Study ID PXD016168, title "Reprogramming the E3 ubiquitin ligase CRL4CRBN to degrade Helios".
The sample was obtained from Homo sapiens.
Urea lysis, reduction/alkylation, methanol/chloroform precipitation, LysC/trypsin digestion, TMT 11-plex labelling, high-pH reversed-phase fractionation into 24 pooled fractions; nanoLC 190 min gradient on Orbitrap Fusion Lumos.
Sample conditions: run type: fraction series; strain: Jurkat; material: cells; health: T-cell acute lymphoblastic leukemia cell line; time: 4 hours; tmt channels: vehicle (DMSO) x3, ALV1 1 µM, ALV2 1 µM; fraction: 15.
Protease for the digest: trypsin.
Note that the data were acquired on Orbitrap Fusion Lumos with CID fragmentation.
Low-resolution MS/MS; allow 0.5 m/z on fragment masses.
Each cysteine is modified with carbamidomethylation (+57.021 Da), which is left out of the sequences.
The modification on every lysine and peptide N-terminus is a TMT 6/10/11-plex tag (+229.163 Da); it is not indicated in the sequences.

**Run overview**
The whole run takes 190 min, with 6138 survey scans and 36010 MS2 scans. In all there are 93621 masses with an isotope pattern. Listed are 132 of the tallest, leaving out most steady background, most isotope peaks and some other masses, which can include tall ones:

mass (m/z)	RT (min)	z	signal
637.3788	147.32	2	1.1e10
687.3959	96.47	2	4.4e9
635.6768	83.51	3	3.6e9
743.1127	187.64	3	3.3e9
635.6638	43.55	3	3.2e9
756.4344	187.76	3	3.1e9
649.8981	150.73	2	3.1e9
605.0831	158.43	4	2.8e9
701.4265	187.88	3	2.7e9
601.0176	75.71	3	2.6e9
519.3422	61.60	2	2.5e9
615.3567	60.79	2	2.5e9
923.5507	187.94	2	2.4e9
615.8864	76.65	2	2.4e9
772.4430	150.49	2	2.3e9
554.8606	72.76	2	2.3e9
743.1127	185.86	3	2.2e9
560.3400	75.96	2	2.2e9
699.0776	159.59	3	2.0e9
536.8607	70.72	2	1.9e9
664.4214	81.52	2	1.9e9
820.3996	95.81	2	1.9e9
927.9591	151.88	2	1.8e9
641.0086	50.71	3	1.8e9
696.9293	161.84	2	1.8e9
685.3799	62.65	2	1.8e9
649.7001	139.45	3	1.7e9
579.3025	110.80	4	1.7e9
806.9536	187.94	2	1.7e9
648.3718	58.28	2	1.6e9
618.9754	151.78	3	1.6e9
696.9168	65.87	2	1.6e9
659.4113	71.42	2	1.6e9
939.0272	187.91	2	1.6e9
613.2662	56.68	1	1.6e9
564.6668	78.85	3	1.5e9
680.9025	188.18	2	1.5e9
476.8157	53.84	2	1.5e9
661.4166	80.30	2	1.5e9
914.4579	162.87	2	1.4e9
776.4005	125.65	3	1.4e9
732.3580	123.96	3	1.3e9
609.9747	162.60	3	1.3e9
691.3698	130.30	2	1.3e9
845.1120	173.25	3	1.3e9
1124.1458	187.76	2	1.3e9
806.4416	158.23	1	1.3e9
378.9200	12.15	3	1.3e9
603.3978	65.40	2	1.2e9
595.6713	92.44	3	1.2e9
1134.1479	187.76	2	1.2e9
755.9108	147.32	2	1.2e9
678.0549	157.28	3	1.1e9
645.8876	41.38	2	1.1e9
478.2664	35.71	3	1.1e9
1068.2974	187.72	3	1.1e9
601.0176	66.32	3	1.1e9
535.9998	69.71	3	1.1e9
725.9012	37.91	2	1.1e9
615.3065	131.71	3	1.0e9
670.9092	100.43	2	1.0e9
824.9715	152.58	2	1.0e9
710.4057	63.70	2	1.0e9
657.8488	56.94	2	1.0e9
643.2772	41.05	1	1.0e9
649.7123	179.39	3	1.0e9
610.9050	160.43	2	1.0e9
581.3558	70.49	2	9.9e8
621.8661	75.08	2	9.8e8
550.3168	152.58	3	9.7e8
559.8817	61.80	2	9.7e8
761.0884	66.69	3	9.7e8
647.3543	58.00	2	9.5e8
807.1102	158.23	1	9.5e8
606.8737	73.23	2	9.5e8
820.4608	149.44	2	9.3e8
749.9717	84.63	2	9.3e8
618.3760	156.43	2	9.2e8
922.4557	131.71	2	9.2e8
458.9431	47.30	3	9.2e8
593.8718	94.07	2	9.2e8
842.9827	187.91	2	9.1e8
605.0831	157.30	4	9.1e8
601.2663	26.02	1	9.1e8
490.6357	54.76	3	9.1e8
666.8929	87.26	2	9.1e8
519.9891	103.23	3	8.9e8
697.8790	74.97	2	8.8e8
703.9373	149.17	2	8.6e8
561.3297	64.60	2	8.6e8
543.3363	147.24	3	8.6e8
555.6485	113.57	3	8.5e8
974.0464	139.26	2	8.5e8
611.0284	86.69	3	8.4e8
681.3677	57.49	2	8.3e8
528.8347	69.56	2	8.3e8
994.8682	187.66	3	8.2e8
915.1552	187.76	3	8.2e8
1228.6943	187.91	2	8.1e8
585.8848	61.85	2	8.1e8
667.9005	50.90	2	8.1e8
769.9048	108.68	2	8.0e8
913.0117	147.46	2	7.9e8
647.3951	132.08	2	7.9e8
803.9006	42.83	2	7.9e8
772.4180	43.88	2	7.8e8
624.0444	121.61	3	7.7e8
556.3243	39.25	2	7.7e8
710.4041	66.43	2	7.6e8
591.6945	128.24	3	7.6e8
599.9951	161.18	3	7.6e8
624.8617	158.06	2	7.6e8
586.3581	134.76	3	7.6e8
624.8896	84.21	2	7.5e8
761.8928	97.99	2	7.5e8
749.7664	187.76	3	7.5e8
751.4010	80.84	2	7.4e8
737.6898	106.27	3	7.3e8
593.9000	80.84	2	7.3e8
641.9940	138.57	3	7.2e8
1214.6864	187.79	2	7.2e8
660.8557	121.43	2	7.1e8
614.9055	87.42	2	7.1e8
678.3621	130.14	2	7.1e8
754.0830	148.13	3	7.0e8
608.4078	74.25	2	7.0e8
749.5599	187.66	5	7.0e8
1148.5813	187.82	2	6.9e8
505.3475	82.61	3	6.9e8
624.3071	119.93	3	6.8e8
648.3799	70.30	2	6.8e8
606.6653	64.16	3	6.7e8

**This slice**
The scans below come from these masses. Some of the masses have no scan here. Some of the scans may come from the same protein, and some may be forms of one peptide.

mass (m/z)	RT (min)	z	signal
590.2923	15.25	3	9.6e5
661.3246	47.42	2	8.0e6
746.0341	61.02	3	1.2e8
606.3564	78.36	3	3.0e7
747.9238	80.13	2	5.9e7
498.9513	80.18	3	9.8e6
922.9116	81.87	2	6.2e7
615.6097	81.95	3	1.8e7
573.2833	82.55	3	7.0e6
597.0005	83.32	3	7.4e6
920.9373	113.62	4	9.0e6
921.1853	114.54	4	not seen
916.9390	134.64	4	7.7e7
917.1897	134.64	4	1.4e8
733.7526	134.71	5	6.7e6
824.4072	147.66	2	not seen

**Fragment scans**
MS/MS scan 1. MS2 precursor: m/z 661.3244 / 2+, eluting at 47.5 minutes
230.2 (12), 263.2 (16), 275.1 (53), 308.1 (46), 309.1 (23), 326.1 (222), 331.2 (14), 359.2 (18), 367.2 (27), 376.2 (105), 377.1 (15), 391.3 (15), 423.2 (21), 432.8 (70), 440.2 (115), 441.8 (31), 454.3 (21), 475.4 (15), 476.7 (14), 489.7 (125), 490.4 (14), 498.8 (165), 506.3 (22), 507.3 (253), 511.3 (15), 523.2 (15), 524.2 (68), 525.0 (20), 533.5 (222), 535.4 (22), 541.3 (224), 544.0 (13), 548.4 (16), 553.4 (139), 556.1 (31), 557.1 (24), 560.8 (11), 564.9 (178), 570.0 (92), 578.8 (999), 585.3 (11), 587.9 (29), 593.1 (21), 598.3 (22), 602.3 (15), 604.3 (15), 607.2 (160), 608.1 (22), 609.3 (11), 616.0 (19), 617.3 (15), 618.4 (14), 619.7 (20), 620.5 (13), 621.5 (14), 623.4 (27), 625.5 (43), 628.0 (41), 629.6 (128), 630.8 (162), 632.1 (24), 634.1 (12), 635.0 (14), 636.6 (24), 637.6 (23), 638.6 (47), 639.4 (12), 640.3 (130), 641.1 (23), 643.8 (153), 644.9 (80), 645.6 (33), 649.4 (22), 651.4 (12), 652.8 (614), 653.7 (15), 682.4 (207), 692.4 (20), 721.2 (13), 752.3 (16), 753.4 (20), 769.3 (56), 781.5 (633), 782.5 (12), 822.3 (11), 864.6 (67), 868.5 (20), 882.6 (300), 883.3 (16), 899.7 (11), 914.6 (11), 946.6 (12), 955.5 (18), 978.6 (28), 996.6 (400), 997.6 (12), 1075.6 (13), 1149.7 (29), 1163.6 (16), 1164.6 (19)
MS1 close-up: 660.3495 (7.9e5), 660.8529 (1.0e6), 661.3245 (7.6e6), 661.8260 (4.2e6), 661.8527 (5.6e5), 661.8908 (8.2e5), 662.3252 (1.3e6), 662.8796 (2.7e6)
Proposed sequence: HSVEVTNCF
Probability: 99%
From: Eukaryotic translation initiation factor 3 subunit F (EIF3F, O00303)
Peak annotations: 326.1 -> y2, 440.2 -> y3, 541.3 -> y4, 640.3 -> y5, 769.3 -> y6, 367.2 -> b1, 454.3 -> b2, 553.4 -> b3, 682.4 -> b4, 781.5 -> b5, 882.6 -> b6, 996.6 -> b7, 498.8 -> b7^2, 578.8 -> b8^2, 308.1 -> y2-18, 423.2 -> y3-17, 524.2 -> y4-17, 623.4 -> y5-17, 535.4 -> b3-18, 864.6 -> b6-18, 978.6 -> b7-18, 652.8 -> p-18^2, 641.1 -> y5 iso1, 782.5 -> b5 iso1, 997.6 -> b7 iso1

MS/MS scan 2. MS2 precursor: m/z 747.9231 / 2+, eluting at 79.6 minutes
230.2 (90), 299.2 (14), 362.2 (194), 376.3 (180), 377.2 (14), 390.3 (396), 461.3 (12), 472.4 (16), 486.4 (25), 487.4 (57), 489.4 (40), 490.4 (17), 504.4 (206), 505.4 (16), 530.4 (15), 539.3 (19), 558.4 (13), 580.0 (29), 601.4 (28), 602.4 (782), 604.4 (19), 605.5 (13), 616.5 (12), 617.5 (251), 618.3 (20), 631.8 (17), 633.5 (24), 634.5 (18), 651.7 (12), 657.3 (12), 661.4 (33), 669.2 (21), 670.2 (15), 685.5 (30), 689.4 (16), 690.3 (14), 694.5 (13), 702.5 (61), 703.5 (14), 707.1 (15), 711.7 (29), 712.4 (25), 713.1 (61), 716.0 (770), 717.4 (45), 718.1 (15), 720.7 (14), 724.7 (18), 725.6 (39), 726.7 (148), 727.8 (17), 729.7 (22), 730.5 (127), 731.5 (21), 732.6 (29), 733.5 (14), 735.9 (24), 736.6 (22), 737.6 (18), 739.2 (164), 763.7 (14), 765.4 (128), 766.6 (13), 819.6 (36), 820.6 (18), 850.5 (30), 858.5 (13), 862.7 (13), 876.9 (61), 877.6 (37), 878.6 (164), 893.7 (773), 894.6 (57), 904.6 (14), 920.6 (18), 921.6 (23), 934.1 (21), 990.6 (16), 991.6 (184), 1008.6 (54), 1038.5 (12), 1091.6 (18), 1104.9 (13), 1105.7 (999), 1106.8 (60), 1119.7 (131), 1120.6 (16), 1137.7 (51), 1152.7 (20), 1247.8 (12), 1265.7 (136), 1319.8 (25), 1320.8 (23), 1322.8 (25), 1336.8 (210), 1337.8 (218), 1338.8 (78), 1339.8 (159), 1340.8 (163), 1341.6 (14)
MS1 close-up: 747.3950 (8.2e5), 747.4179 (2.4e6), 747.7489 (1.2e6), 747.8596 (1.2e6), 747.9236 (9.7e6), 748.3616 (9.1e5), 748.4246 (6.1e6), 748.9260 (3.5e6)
Proposed sequence: CPDYIIQK
Probability: 99%
From: Receptor-type tyrosine-protein phosphatase C (PTPRC, P08575)
Peak annotations: 376.3 -> y1, 504.4 -> y2, 617.5 -> y3, 730.5 -> y4, 893.7 -> y5, 1008.6 -> y6, 1105.7 -> y7, 390.3 -> b1, 602.4 -> b3, 765.4 -> b4, 878.6 -> b5, 991.6 -> b6, 1119.7 -> b7, 486.4 -> y2-18, 362.2 -> a1, 850.5 -> a5, 739.2 -> p-18^2, 377.2 -> y1 iso1, 505.4 -> y2 iso1, 618.3 -> y3 iso1, 731.5 -> y4 iso1, 766.6 -> b4 iso1, 894.6 -> y5 iso1, 1106.8 -> y7 iso1, 1120.6 -> b7 iso1

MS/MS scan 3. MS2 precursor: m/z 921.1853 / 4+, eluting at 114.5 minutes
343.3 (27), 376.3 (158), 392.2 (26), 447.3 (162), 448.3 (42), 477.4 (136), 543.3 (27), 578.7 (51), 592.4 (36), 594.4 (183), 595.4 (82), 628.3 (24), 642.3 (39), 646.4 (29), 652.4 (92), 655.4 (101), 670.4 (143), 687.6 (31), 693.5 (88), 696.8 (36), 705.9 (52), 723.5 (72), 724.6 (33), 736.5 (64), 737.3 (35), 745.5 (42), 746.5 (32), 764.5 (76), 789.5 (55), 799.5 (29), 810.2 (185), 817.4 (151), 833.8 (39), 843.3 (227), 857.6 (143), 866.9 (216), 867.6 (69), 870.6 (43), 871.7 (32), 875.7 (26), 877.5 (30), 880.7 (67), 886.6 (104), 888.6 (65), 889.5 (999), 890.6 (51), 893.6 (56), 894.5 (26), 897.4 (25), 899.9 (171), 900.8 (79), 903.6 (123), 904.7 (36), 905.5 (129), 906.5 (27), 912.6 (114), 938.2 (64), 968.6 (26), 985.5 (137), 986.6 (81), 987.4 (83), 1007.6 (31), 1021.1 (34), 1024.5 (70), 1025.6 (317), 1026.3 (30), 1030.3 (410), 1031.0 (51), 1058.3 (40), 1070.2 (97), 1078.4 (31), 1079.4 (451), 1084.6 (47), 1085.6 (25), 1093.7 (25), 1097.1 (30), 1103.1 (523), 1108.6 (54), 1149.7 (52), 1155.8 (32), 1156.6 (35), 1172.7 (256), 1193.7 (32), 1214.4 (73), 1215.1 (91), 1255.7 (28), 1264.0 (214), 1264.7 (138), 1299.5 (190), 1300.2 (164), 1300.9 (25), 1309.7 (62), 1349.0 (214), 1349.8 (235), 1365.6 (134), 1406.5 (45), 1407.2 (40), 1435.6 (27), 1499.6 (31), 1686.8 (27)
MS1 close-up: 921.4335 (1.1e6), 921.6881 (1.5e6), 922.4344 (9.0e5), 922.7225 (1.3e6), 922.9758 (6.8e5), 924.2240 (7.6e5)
Proposed sequence: HSVEVTNCFSVPHN(+0.98)ESEDEVAVDM(+15.99)EFAK
Probability: 55%
Lower-ranked matches: HSVEVTN(+0.98)CFSVPHNESEDEVAVDM(+15.99)EFAK 10%
From: Eukaryotic translation initiation factor 3 subunit F (EIF3F, O00303), if the peptide is right
Peak annotations for the first candidate: 376.3 -> y1, 447.3 -> y2, 594.4 -> y3, 723.5 -> y4, 870.6 -> y5, 985.5 -> y6, 1084.6 -> y7, 1155.8 -> y8, 1156.6 -> b8, 652.4 -> b9^2, 810.2 -> b19^3, 1299.5 -> b21^2, 866.9 -> b21^3, 1349.0 -> b22^2, 899.9 -> b22^3, 987.4 -> b24^3, 1030.3 -> b25^3, 1079.4 -> b26^3, 1103.1 -> b27^3, 1365.6 -> y10-18, 1264.0 -> b20^2 or y20^2, 448.3 -> y2 iso1, 595.4 -> y3 iso1, 724.6 -> y4 iso1, 986.6 -> y6 iso1, 1085.6 -> y7 iso1

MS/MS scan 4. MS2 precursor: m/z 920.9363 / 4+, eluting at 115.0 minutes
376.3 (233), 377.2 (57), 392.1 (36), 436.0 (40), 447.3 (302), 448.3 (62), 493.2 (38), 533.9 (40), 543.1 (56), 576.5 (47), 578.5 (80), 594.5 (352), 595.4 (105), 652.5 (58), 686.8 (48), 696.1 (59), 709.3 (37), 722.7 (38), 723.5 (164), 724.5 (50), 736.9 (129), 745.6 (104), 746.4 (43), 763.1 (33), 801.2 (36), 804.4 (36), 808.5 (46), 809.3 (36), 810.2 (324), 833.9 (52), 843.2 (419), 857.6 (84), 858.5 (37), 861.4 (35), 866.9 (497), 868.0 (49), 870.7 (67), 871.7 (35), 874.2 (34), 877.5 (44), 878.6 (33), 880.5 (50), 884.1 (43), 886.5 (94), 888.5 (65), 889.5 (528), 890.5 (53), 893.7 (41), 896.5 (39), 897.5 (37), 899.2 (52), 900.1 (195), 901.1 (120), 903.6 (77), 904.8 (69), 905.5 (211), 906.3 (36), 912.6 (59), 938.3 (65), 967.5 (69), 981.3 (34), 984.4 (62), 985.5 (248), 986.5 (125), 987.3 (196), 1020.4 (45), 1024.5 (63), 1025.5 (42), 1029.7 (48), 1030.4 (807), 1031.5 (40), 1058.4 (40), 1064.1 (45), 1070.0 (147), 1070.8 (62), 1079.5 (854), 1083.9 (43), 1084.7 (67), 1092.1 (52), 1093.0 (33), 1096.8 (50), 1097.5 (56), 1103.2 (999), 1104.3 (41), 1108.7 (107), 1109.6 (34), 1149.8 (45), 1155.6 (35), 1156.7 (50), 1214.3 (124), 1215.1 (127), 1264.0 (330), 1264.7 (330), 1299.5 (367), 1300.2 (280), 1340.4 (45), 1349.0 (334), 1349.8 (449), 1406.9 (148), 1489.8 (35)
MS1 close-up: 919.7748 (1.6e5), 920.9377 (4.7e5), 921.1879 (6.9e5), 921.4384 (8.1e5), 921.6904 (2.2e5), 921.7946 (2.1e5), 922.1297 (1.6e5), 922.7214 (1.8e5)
Proposed sequence: HSVEVTNCFSVPHNESEDEVAVDM(+15.99)EFAK
Probability: 98%
From: Eukaryotic translation initiation factor 3 subunit F (EIF3F, O00303)
Peak annotations: 376.3 -> y1, 447.3 -> y2, 594.5 -> y3, 723.5 -> y4, 985.5 -> y6, 1084.7 -> y7, 1155.6 -> y8, 1156.7 -> b8, 1489.8 -> b11, 745.6 -> b11^2, 1092.1 -> b17^2, 1214.3 -> b19^2, 1264.0 -> b20^2, 1299.5 -> b21^2, 1349.0 -> b22^2, 576.5 -> y3-18, 377.2 -> y1 iso1, 448.3 -> y2 iso1, 595.4 -> y3 iso1, 724.5 -> y4 iso1, 986.5 -> y6 iso1

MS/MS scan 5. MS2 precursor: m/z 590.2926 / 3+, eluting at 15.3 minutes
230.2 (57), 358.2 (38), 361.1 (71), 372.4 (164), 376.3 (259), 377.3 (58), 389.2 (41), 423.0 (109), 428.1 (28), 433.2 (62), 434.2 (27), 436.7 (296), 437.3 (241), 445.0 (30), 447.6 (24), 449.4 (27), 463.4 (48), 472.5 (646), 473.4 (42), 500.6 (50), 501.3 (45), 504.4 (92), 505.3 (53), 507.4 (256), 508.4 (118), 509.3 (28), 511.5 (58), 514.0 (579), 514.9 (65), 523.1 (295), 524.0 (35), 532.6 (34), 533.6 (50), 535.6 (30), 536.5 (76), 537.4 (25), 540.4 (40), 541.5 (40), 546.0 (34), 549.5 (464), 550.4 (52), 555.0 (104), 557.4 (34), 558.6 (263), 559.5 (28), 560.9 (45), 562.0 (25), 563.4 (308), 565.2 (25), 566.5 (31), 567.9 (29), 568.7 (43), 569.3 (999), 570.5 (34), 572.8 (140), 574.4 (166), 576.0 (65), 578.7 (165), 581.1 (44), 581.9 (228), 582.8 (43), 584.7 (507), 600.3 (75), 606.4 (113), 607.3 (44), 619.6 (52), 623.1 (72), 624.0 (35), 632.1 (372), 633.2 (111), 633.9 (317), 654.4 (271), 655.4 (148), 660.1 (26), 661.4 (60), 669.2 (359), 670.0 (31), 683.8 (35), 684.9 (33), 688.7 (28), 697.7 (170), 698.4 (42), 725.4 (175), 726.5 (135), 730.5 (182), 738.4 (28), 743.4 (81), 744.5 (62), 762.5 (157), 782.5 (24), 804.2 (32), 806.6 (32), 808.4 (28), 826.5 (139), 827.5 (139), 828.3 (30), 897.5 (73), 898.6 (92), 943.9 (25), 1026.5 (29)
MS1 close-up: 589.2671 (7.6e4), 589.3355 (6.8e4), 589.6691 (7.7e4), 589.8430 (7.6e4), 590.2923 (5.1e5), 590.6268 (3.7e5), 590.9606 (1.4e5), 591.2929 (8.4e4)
Proposed sequence: SSSDHEATAM(+15.99)MK
Probability: 90%
Lower-ranked matches: SSSDHEATAMM(+15.99)K 5%
From: Outer mitochondrial transmembrane helix translocase (ATAD1, Q8NBU5)
Peak annotations for the first candidate: 376.3 -> y1, 507.4 -> y2, 654.4 -> y3, 725.4 -> y4, 826.5 -> y5, 897.5 -> y6, 514.0 -> y7^2, 606.4 -> b4, 743.4 -> b5, 372.4 -> b5^2, 436.7 -> b6^2, 472.5 -> b7^2, 523.1 -> b8^2, 558.6 -> b9^2, 632.1 -> b10^2, 697.7 -> b11^2, 549.5 -> b9-18^2, 584.7 -> p-18^3, 377.3 -> y1 iso1, 508.4 -> y2 iso1, 607.3 -> b4 iso1, 655.4 -> y3 iso1

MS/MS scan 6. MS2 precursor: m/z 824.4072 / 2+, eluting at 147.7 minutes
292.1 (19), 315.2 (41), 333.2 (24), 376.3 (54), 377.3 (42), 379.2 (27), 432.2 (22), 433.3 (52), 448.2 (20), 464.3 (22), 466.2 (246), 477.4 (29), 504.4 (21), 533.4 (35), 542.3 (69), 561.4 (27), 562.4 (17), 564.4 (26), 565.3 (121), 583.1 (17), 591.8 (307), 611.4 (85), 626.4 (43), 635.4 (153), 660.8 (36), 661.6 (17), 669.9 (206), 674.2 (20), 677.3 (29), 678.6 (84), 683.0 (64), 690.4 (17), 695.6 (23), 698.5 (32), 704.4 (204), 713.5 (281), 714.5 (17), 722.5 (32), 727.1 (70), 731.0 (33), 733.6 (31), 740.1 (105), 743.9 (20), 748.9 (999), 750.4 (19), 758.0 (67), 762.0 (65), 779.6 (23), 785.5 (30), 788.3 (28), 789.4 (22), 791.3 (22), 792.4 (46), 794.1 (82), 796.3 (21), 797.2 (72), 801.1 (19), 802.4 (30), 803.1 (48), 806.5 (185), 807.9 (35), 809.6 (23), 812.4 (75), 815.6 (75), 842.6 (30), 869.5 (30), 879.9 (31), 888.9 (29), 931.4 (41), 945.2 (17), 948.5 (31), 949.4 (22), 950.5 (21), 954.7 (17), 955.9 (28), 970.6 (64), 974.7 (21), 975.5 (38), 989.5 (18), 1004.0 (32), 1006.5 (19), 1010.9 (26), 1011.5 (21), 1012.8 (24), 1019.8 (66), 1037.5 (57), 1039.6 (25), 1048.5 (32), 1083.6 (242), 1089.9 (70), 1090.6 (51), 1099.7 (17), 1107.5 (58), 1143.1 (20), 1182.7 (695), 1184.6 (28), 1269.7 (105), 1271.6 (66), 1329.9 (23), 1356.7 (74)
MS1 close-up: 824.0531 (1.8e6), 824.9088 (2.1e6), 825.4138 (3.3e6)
Proposed sequence: FSFSGNTLVSSSAD
Probability: 99%
From: Neutral alpha-glucosidase AB (GANAB, Q14697)
Peak annotations: 379.2 -> y4, 466.2 -> y5, 565.3 -> y6, 678.6 -> y7, 1037.5 -> y11, 1184.6 -> y12, 1271.6 -> y13, 464.3 -> b2, 611.4 -> b3, 698.5 -> b4, 869.5 -> b6, 970.6 -> b7, 1083.6 -> b8, 1182.7 -> b9, 1269.7 -> b10, 1356.7 -> b11, 448.2 -> y5-18

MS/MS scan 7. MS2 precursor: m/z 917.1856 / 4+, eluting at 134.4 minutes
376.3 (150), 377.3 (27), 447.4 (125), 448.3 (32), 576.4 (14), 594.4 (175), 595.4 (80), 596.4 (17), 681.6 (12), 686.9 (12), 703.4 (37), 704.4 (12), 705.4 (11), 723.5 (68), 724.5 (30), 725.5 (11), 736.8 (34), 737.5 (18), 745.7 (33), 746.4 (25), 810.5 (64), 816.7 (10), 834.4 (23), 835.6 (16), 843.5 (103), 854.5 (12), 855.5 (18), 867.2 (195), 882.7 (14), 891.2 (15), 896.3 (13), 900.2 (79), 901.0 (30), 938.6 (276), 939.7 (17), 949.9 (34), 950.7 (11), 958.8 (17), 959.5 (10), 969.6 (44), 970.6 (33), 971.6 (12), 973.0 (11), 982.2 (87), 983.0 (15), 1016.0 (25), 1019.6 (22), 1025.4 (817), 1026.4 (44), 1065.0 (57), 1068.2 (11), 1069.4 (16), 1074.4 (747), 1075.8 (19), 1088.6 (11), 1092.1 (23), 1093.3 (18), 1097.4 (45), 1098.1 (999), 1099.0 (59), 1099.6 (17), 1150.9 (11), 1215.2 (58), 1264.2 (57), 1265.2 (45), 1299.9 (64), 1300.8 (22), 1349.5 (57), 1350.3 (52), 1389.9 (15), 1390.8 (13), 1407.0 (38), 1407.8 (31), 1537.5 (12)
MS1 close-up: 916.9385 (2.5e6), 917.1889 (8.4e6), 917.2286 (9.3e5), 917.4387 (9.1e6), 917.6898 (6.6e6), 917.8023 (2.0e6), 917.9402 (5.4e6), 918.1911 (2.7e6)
Proposed sequence: HSVEVTN(+0.98)CFSVPHNESEDEVAVDMEFAK
Probability: 40%
Lower-ranked matches: HSVEVTNCFSVPHN(+0.98)ESEDEVAVDMEFAK 35%
From: Eukaryotic translation initiation factor 3 subunit F (EIF3F, O00303), if the peptide is right
Peak annotations for the first candidate: 376.3 -> y1, 447.4 -> y2, 594.4 -> y3, 723.5 -> y4, 969.6 -> y6, 1264.2 -> b20^2, 843.5 -> b20^3, 1299.9 -> b21^2, 867.2 -> b21^3, 1349.5 -> b22^2, 1407.0 -> b23^2, 982.2 -> b24^3, 377.3 -> y1 iso1, 448.3 -> y2 iso1, 595.4 -> y3 iso1, 724.5 -> y4 iso1, 970.6 -> y6 iso1

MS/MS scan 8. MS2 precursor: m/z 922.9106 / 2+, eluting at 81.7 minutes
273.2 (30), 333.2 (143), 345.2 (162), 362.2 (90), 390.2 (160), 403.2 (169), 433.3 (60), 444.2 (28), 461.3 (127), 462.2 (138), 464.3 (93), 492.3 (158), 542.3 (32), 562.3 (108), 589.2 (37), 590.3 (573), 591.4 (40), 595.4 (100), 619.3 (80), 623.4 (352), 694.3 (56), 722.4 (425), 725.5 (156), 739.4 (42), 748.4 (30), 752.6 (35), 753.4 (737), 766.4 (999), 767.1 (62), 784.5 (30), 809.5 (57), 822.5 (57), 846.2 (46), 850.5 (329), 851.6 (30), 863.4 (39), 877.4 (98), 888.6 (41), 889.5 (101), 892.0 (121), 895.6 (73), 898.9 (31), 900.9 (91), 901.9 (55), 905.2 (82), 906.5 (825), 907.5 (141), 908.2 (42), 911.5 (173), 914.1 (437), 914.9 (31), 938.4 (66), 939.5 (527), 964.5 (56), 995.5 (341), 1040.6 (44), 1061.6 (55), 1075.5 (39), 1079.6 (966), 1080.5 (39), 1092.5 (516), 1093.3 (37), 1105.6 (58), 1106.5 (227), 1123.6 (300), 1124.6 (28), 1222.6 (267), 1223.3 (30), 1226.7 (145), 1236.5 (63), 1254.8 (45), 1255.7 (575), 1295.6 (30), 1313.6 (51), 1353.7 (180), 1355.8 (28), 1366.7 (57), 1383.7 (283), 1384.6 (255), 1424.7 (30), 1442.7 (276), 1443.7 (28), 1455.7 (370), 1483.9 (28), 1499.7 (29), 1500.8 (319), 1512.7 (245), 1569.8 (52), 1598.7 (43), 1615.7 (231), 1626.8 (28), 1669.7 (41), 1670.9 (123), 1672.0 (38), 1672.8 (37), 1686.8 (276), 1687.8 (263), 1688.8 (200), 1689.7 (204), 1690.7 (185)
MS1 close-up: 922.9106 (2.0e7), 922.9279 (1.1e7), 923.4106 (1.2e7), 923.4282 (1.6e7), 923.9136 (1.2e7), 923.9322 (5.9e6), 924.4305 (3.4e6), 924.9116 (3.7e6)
Proposed sequence: CAEYWPSMEEGTR
Probability: 99%
From: Receptor-type tyrosine-protein phosphatase C (PTPRC, P08575)
Peak annotations: 333.2 -> y3, 462.2 -> y4, 722.4 -> y6, 809.5 -> y7, 906.5 -> y8, 1092.5 -> y9, 1255.7 -> y10, 1384.6 -> y11, 1455.7 -> y12, 390.2 -> b1, 461.3 -> b2, 590.3 -> b3, 753.4 -> b4, 939.5 -> b5, 1123.6 -> b7, 1383.7 -> b9, 1512.7 -> b10, 1569.8 -> b11, 889.5 -> y8-17, 1075.5 -> y9-17, 619.3 -> y10-18^2, 1366.7 -> y11-18, 1105.6 -> b7-18, 1236.5 -> b8-18, 362.2 -> a1, 433.3 -> a2, 562.3 -> a3, 725.5 -> a4, 911.5 -> a5, 914.1 -> p-18^2, 907.5 -> y8 iso1, 1124.6 -> b7 iso1

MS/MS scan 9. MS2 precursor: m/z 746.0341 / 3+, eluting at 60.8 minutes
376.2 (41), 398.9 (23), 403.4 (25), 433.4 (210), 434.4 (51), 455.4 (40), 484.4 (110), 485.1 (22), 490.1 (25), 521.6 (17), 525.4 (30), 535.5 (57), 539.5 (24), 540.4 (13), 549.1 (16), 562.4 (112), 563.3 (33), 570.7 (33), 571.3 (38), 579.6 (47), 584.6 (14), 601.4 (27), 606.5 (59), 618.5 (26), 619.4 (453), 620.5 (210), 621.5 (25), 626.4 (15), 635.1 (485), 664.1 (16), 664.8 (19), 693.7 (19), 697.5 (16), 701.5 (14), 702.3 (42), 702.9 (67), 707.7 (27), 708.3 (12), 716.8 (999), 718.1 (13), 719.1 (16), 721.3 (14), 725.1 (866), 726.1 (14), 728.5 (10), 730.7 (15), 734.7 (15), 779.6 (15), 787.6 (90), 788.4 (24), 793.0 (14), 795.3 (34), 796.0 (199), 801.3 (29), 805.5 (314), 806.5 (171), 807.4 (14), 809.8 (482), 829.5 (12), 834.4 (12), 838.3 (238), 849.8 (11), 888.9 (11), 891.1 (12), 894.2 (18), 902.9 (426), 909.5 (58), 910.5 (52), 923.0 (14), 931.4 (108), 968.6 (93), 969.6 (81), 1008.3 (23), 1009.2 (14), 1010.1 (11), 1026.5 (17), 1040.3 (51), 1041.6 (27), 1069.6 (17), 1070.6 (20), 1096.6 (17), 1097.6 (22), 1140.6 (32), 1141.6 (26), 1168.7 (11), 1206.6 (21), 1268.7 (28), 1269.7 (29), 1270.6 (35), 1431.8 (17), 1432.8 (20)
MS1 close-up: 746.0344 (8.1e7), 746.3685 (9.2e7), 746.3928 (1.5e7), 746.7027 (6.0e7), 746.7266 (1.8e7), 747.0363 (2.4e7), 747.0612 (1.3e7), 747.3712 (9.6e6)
Proposed sequence: HGDQEICAQYWGEGK
Probability: 99%
From: Receptor-type tyrosine-protein phosphatase C (PTPRC, P08575)
Peak annotations: 376.2 -> y1, 433.4 -> y2, 562.4 -> y3, 619.4 -> y4, 805.5 -> y5, 403.4 -> y5^2, 968.6 -> y6, 398.9 -> b5^2, 909.5 -> b6, 455.4 -> b6^2, 535.5 -> b7^2, 1140.6 -> b8, 1268.7 -> b9, 635.1 -> b9^2, 716.8 -> b10^2, 809.8 -> b11^2, 838.3 -> b12^2, 902.9 -> b13^2, 601.4 -> y4-18, 787.6 -> y5-18, 434.4 -> y2 iso1, 563.3 -> y3 iso1, 620.5 -> y4 iso1, 806.5 -> y5 iso1, 1141.6 -> b8 iso1

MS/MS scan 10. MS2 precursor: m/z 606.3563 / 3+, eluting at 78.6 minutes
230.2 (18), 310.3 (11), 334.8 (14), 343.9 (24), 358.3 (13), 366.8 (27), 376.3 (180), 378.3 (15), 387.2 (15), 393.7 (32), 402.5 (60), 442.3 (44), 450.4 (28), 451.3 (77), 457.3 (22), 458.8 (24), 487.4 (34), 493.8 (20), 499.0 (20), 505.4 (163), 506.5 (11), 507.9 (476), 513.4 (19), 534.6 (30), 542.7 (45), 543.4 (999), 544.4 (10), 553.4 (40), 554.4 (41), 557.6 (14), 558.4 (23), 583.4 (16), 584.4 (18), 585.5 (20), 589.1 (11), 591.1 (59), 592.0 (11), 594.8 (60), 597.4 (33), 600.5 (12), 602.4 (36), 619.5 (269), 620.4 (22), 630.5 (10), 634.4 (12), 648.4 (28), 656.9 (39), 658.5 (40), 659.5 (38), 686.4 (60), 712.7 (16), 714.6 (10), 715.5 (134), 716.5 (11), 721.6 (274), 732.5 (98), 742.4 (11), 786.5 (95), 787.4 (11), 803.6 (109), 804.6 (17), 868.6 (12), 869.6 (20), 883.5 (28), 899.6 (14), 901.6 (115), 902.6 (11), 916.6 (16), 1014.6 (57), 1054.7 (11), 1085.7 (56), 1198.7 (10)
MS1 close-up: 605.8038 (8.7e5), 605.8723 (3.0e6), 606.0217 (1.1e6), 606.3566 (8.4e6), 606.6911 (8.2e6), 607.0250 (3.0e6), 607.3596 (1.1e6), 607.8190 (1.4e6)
Proposed sequence: NLTQSQIALNEK
Probability: 99%
From: Eukaryotic translation initiation factor 3 subunit F (EIF3F, O00303)
Peak annotations: 376.3 -> y1, 505.4 -> y2, 619.5 -> y3, 732.5 -> y4, 366.8 -> y4^2, 803.6 -> y5, 402.5 -> y5^2, 916.6 -> y6, 458.8 -> y6^2, 457.3 -> b2, 558.4 -> b3, 686.4 -> b4, 901.6 -> b6, 451.3 -> b6^2, 1014.6 -> b7, 507.9 -> b7^2, 1085.7 -> b8, 543.4 -> b8^2, 656.9 -> b10^2, 721.6 -> b11^2, 487.4 -> y2-18, 602.4 -> y3-17, 715.5 -> y4-17, 786.5 -> y5-17, 883.5 -> b6-18, 442.3 -> b6-18^2, 499.0 -> b7-18^2, 658.5 -> a4, 506.5 -> y2 iso1, 620.4 -> y3 iso1, 716.5 -> y4-17 iso1, 787.4 -> y5-17 iso1, 804.6 -> y5 iso1, 902.6 -> b6 iso1

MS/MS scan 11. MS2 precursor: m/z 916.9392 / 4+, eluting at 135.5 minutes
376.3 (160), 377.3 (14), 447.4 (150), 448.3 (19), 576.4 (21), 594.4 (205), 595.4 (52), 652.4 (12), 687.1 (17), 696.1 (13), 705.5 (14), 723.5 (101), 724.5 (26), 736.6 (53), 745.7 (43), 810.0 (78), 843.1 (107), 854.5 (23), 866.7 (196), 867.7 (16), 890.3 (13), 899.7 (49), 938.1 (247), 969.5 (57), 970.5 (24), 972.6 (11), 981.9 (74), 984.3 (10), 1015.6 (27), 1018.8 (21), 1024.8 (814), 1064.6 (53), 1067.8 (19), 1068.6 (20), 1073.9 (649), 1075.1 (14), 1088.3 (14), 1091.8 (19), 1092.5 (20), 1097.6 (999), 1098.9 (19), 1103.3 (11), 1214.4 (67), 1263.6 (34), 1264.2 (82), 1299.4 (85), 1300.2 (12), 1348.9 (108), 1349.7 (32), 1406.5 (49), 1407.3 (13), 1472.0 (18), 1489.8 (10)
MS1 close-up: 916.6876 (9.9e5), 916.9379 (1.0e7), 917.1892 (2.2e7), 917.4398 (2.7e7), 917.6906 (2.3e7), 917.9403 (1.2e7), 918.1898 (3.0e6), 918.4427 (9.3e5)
Against scan 4, this peptide measures about 15.99 Da lighter. Shared peaks include that scan's b19^2, b20^2, b21^2, b22^2, y1, y2, y3 and y4. Shifted by that mass: scan 4's y6 to 969.5, y7 to 1068.6.
Proposed sequence: HSVEVTNCFSVPHNESEDEVAVDMEFAK
Probability: 99%
From: Eukaryotic translation initiation factor 3 subunit F (EIF3F, O00303)
Peak annotations: 376.3 -> y1, 447.4 -> y2, 594.4 -> y3, 723.5 -> y4, 854.5 -> y5, 969.5 -> y6, 1068.6 -> y7, 745.7 -> b11^2, 1214.4 -> b19^2, 1263.6 -> b20^2, 843.1 -> b20^3, 1299.4 -> b21^2, 866.7 -> b21^3, 1348.9 -> b22^2, 1406.5 -> b23^2, 938.1 -> b23^3, 1024.8 -> b25^3, 1073.9 -> b26^3, 1097.6 -> b27^3, 576.4 -> y3-18, 377.3 -> y1 iso1, 448.3 -> y2 iso1, 595.4 -> y3 iso1, 724.5 -> y4 iso1, 970.5 -> y6 iso1

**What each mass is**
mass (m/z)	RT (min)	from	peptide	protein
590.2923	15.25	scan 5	SSSDHEATAM(+15.99)MK (site uncertain)	ATAD1
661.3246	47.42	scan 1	HSVEVTNCF	EIF3F
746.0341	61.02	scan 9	HGDQEICAQYWGEGK	PTPRC
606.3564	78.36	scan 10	NLTQSQIALNEK	EIF3F
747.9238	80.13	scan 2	CPDYIIQK	PTPRC
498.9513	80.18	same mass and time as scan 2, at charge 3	CPDYIIQK	PTPRC
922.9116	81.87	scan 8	CAEYWPSMEEGTR	PTPRC
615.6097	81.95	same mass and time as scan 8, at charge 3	CAEYWPSMEEGTR	PTPRC
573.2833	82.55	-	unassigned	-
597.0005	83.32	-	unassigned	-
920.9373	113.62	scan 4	HSVEVTNCFSVPHNESEDEVAVDM(+15.99)EFAK	EIF3F
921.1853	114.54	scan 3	HSVEVTNCFSVPHN(+0.98)ESEDEVAVDM(+15.99)EFAK (uncertain)	EIF3F, if the peptide is right
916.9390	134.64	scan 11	HSVEVTNCFSVPHNESEDEVAVDMEFAK	EIF3F
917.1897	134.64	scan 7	HSVEVTN(+0.98)CFSVPHNESEDEVAVDMEFAK (only a guess)	EIF3F, if the peptide is right
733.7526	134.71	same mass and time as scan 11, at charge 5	HSVEVTNCFSVPHNESEDEVAVDMEFAK	EIF3F
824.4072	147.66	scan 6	FSFSGNTLVSSSAD	GANAB

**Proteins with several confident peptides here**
- Scans 1, 4, 10 and 11: 3 peptides of Eukaryotic translation initiation factor 3 subunit F (EIF3F, O00303). These scans cover residues 127-154 and 342-353 of its 357 residues. Scans 3 and 7 may belong here too.
- Scans 2, 8 and 9: 3 peptides of Receptor-type tyrosine-protein phosphatase C (PTPRC, P08575). These scans cover residues 762-774, 789-796 and 1066-1080 of its 1306 residues.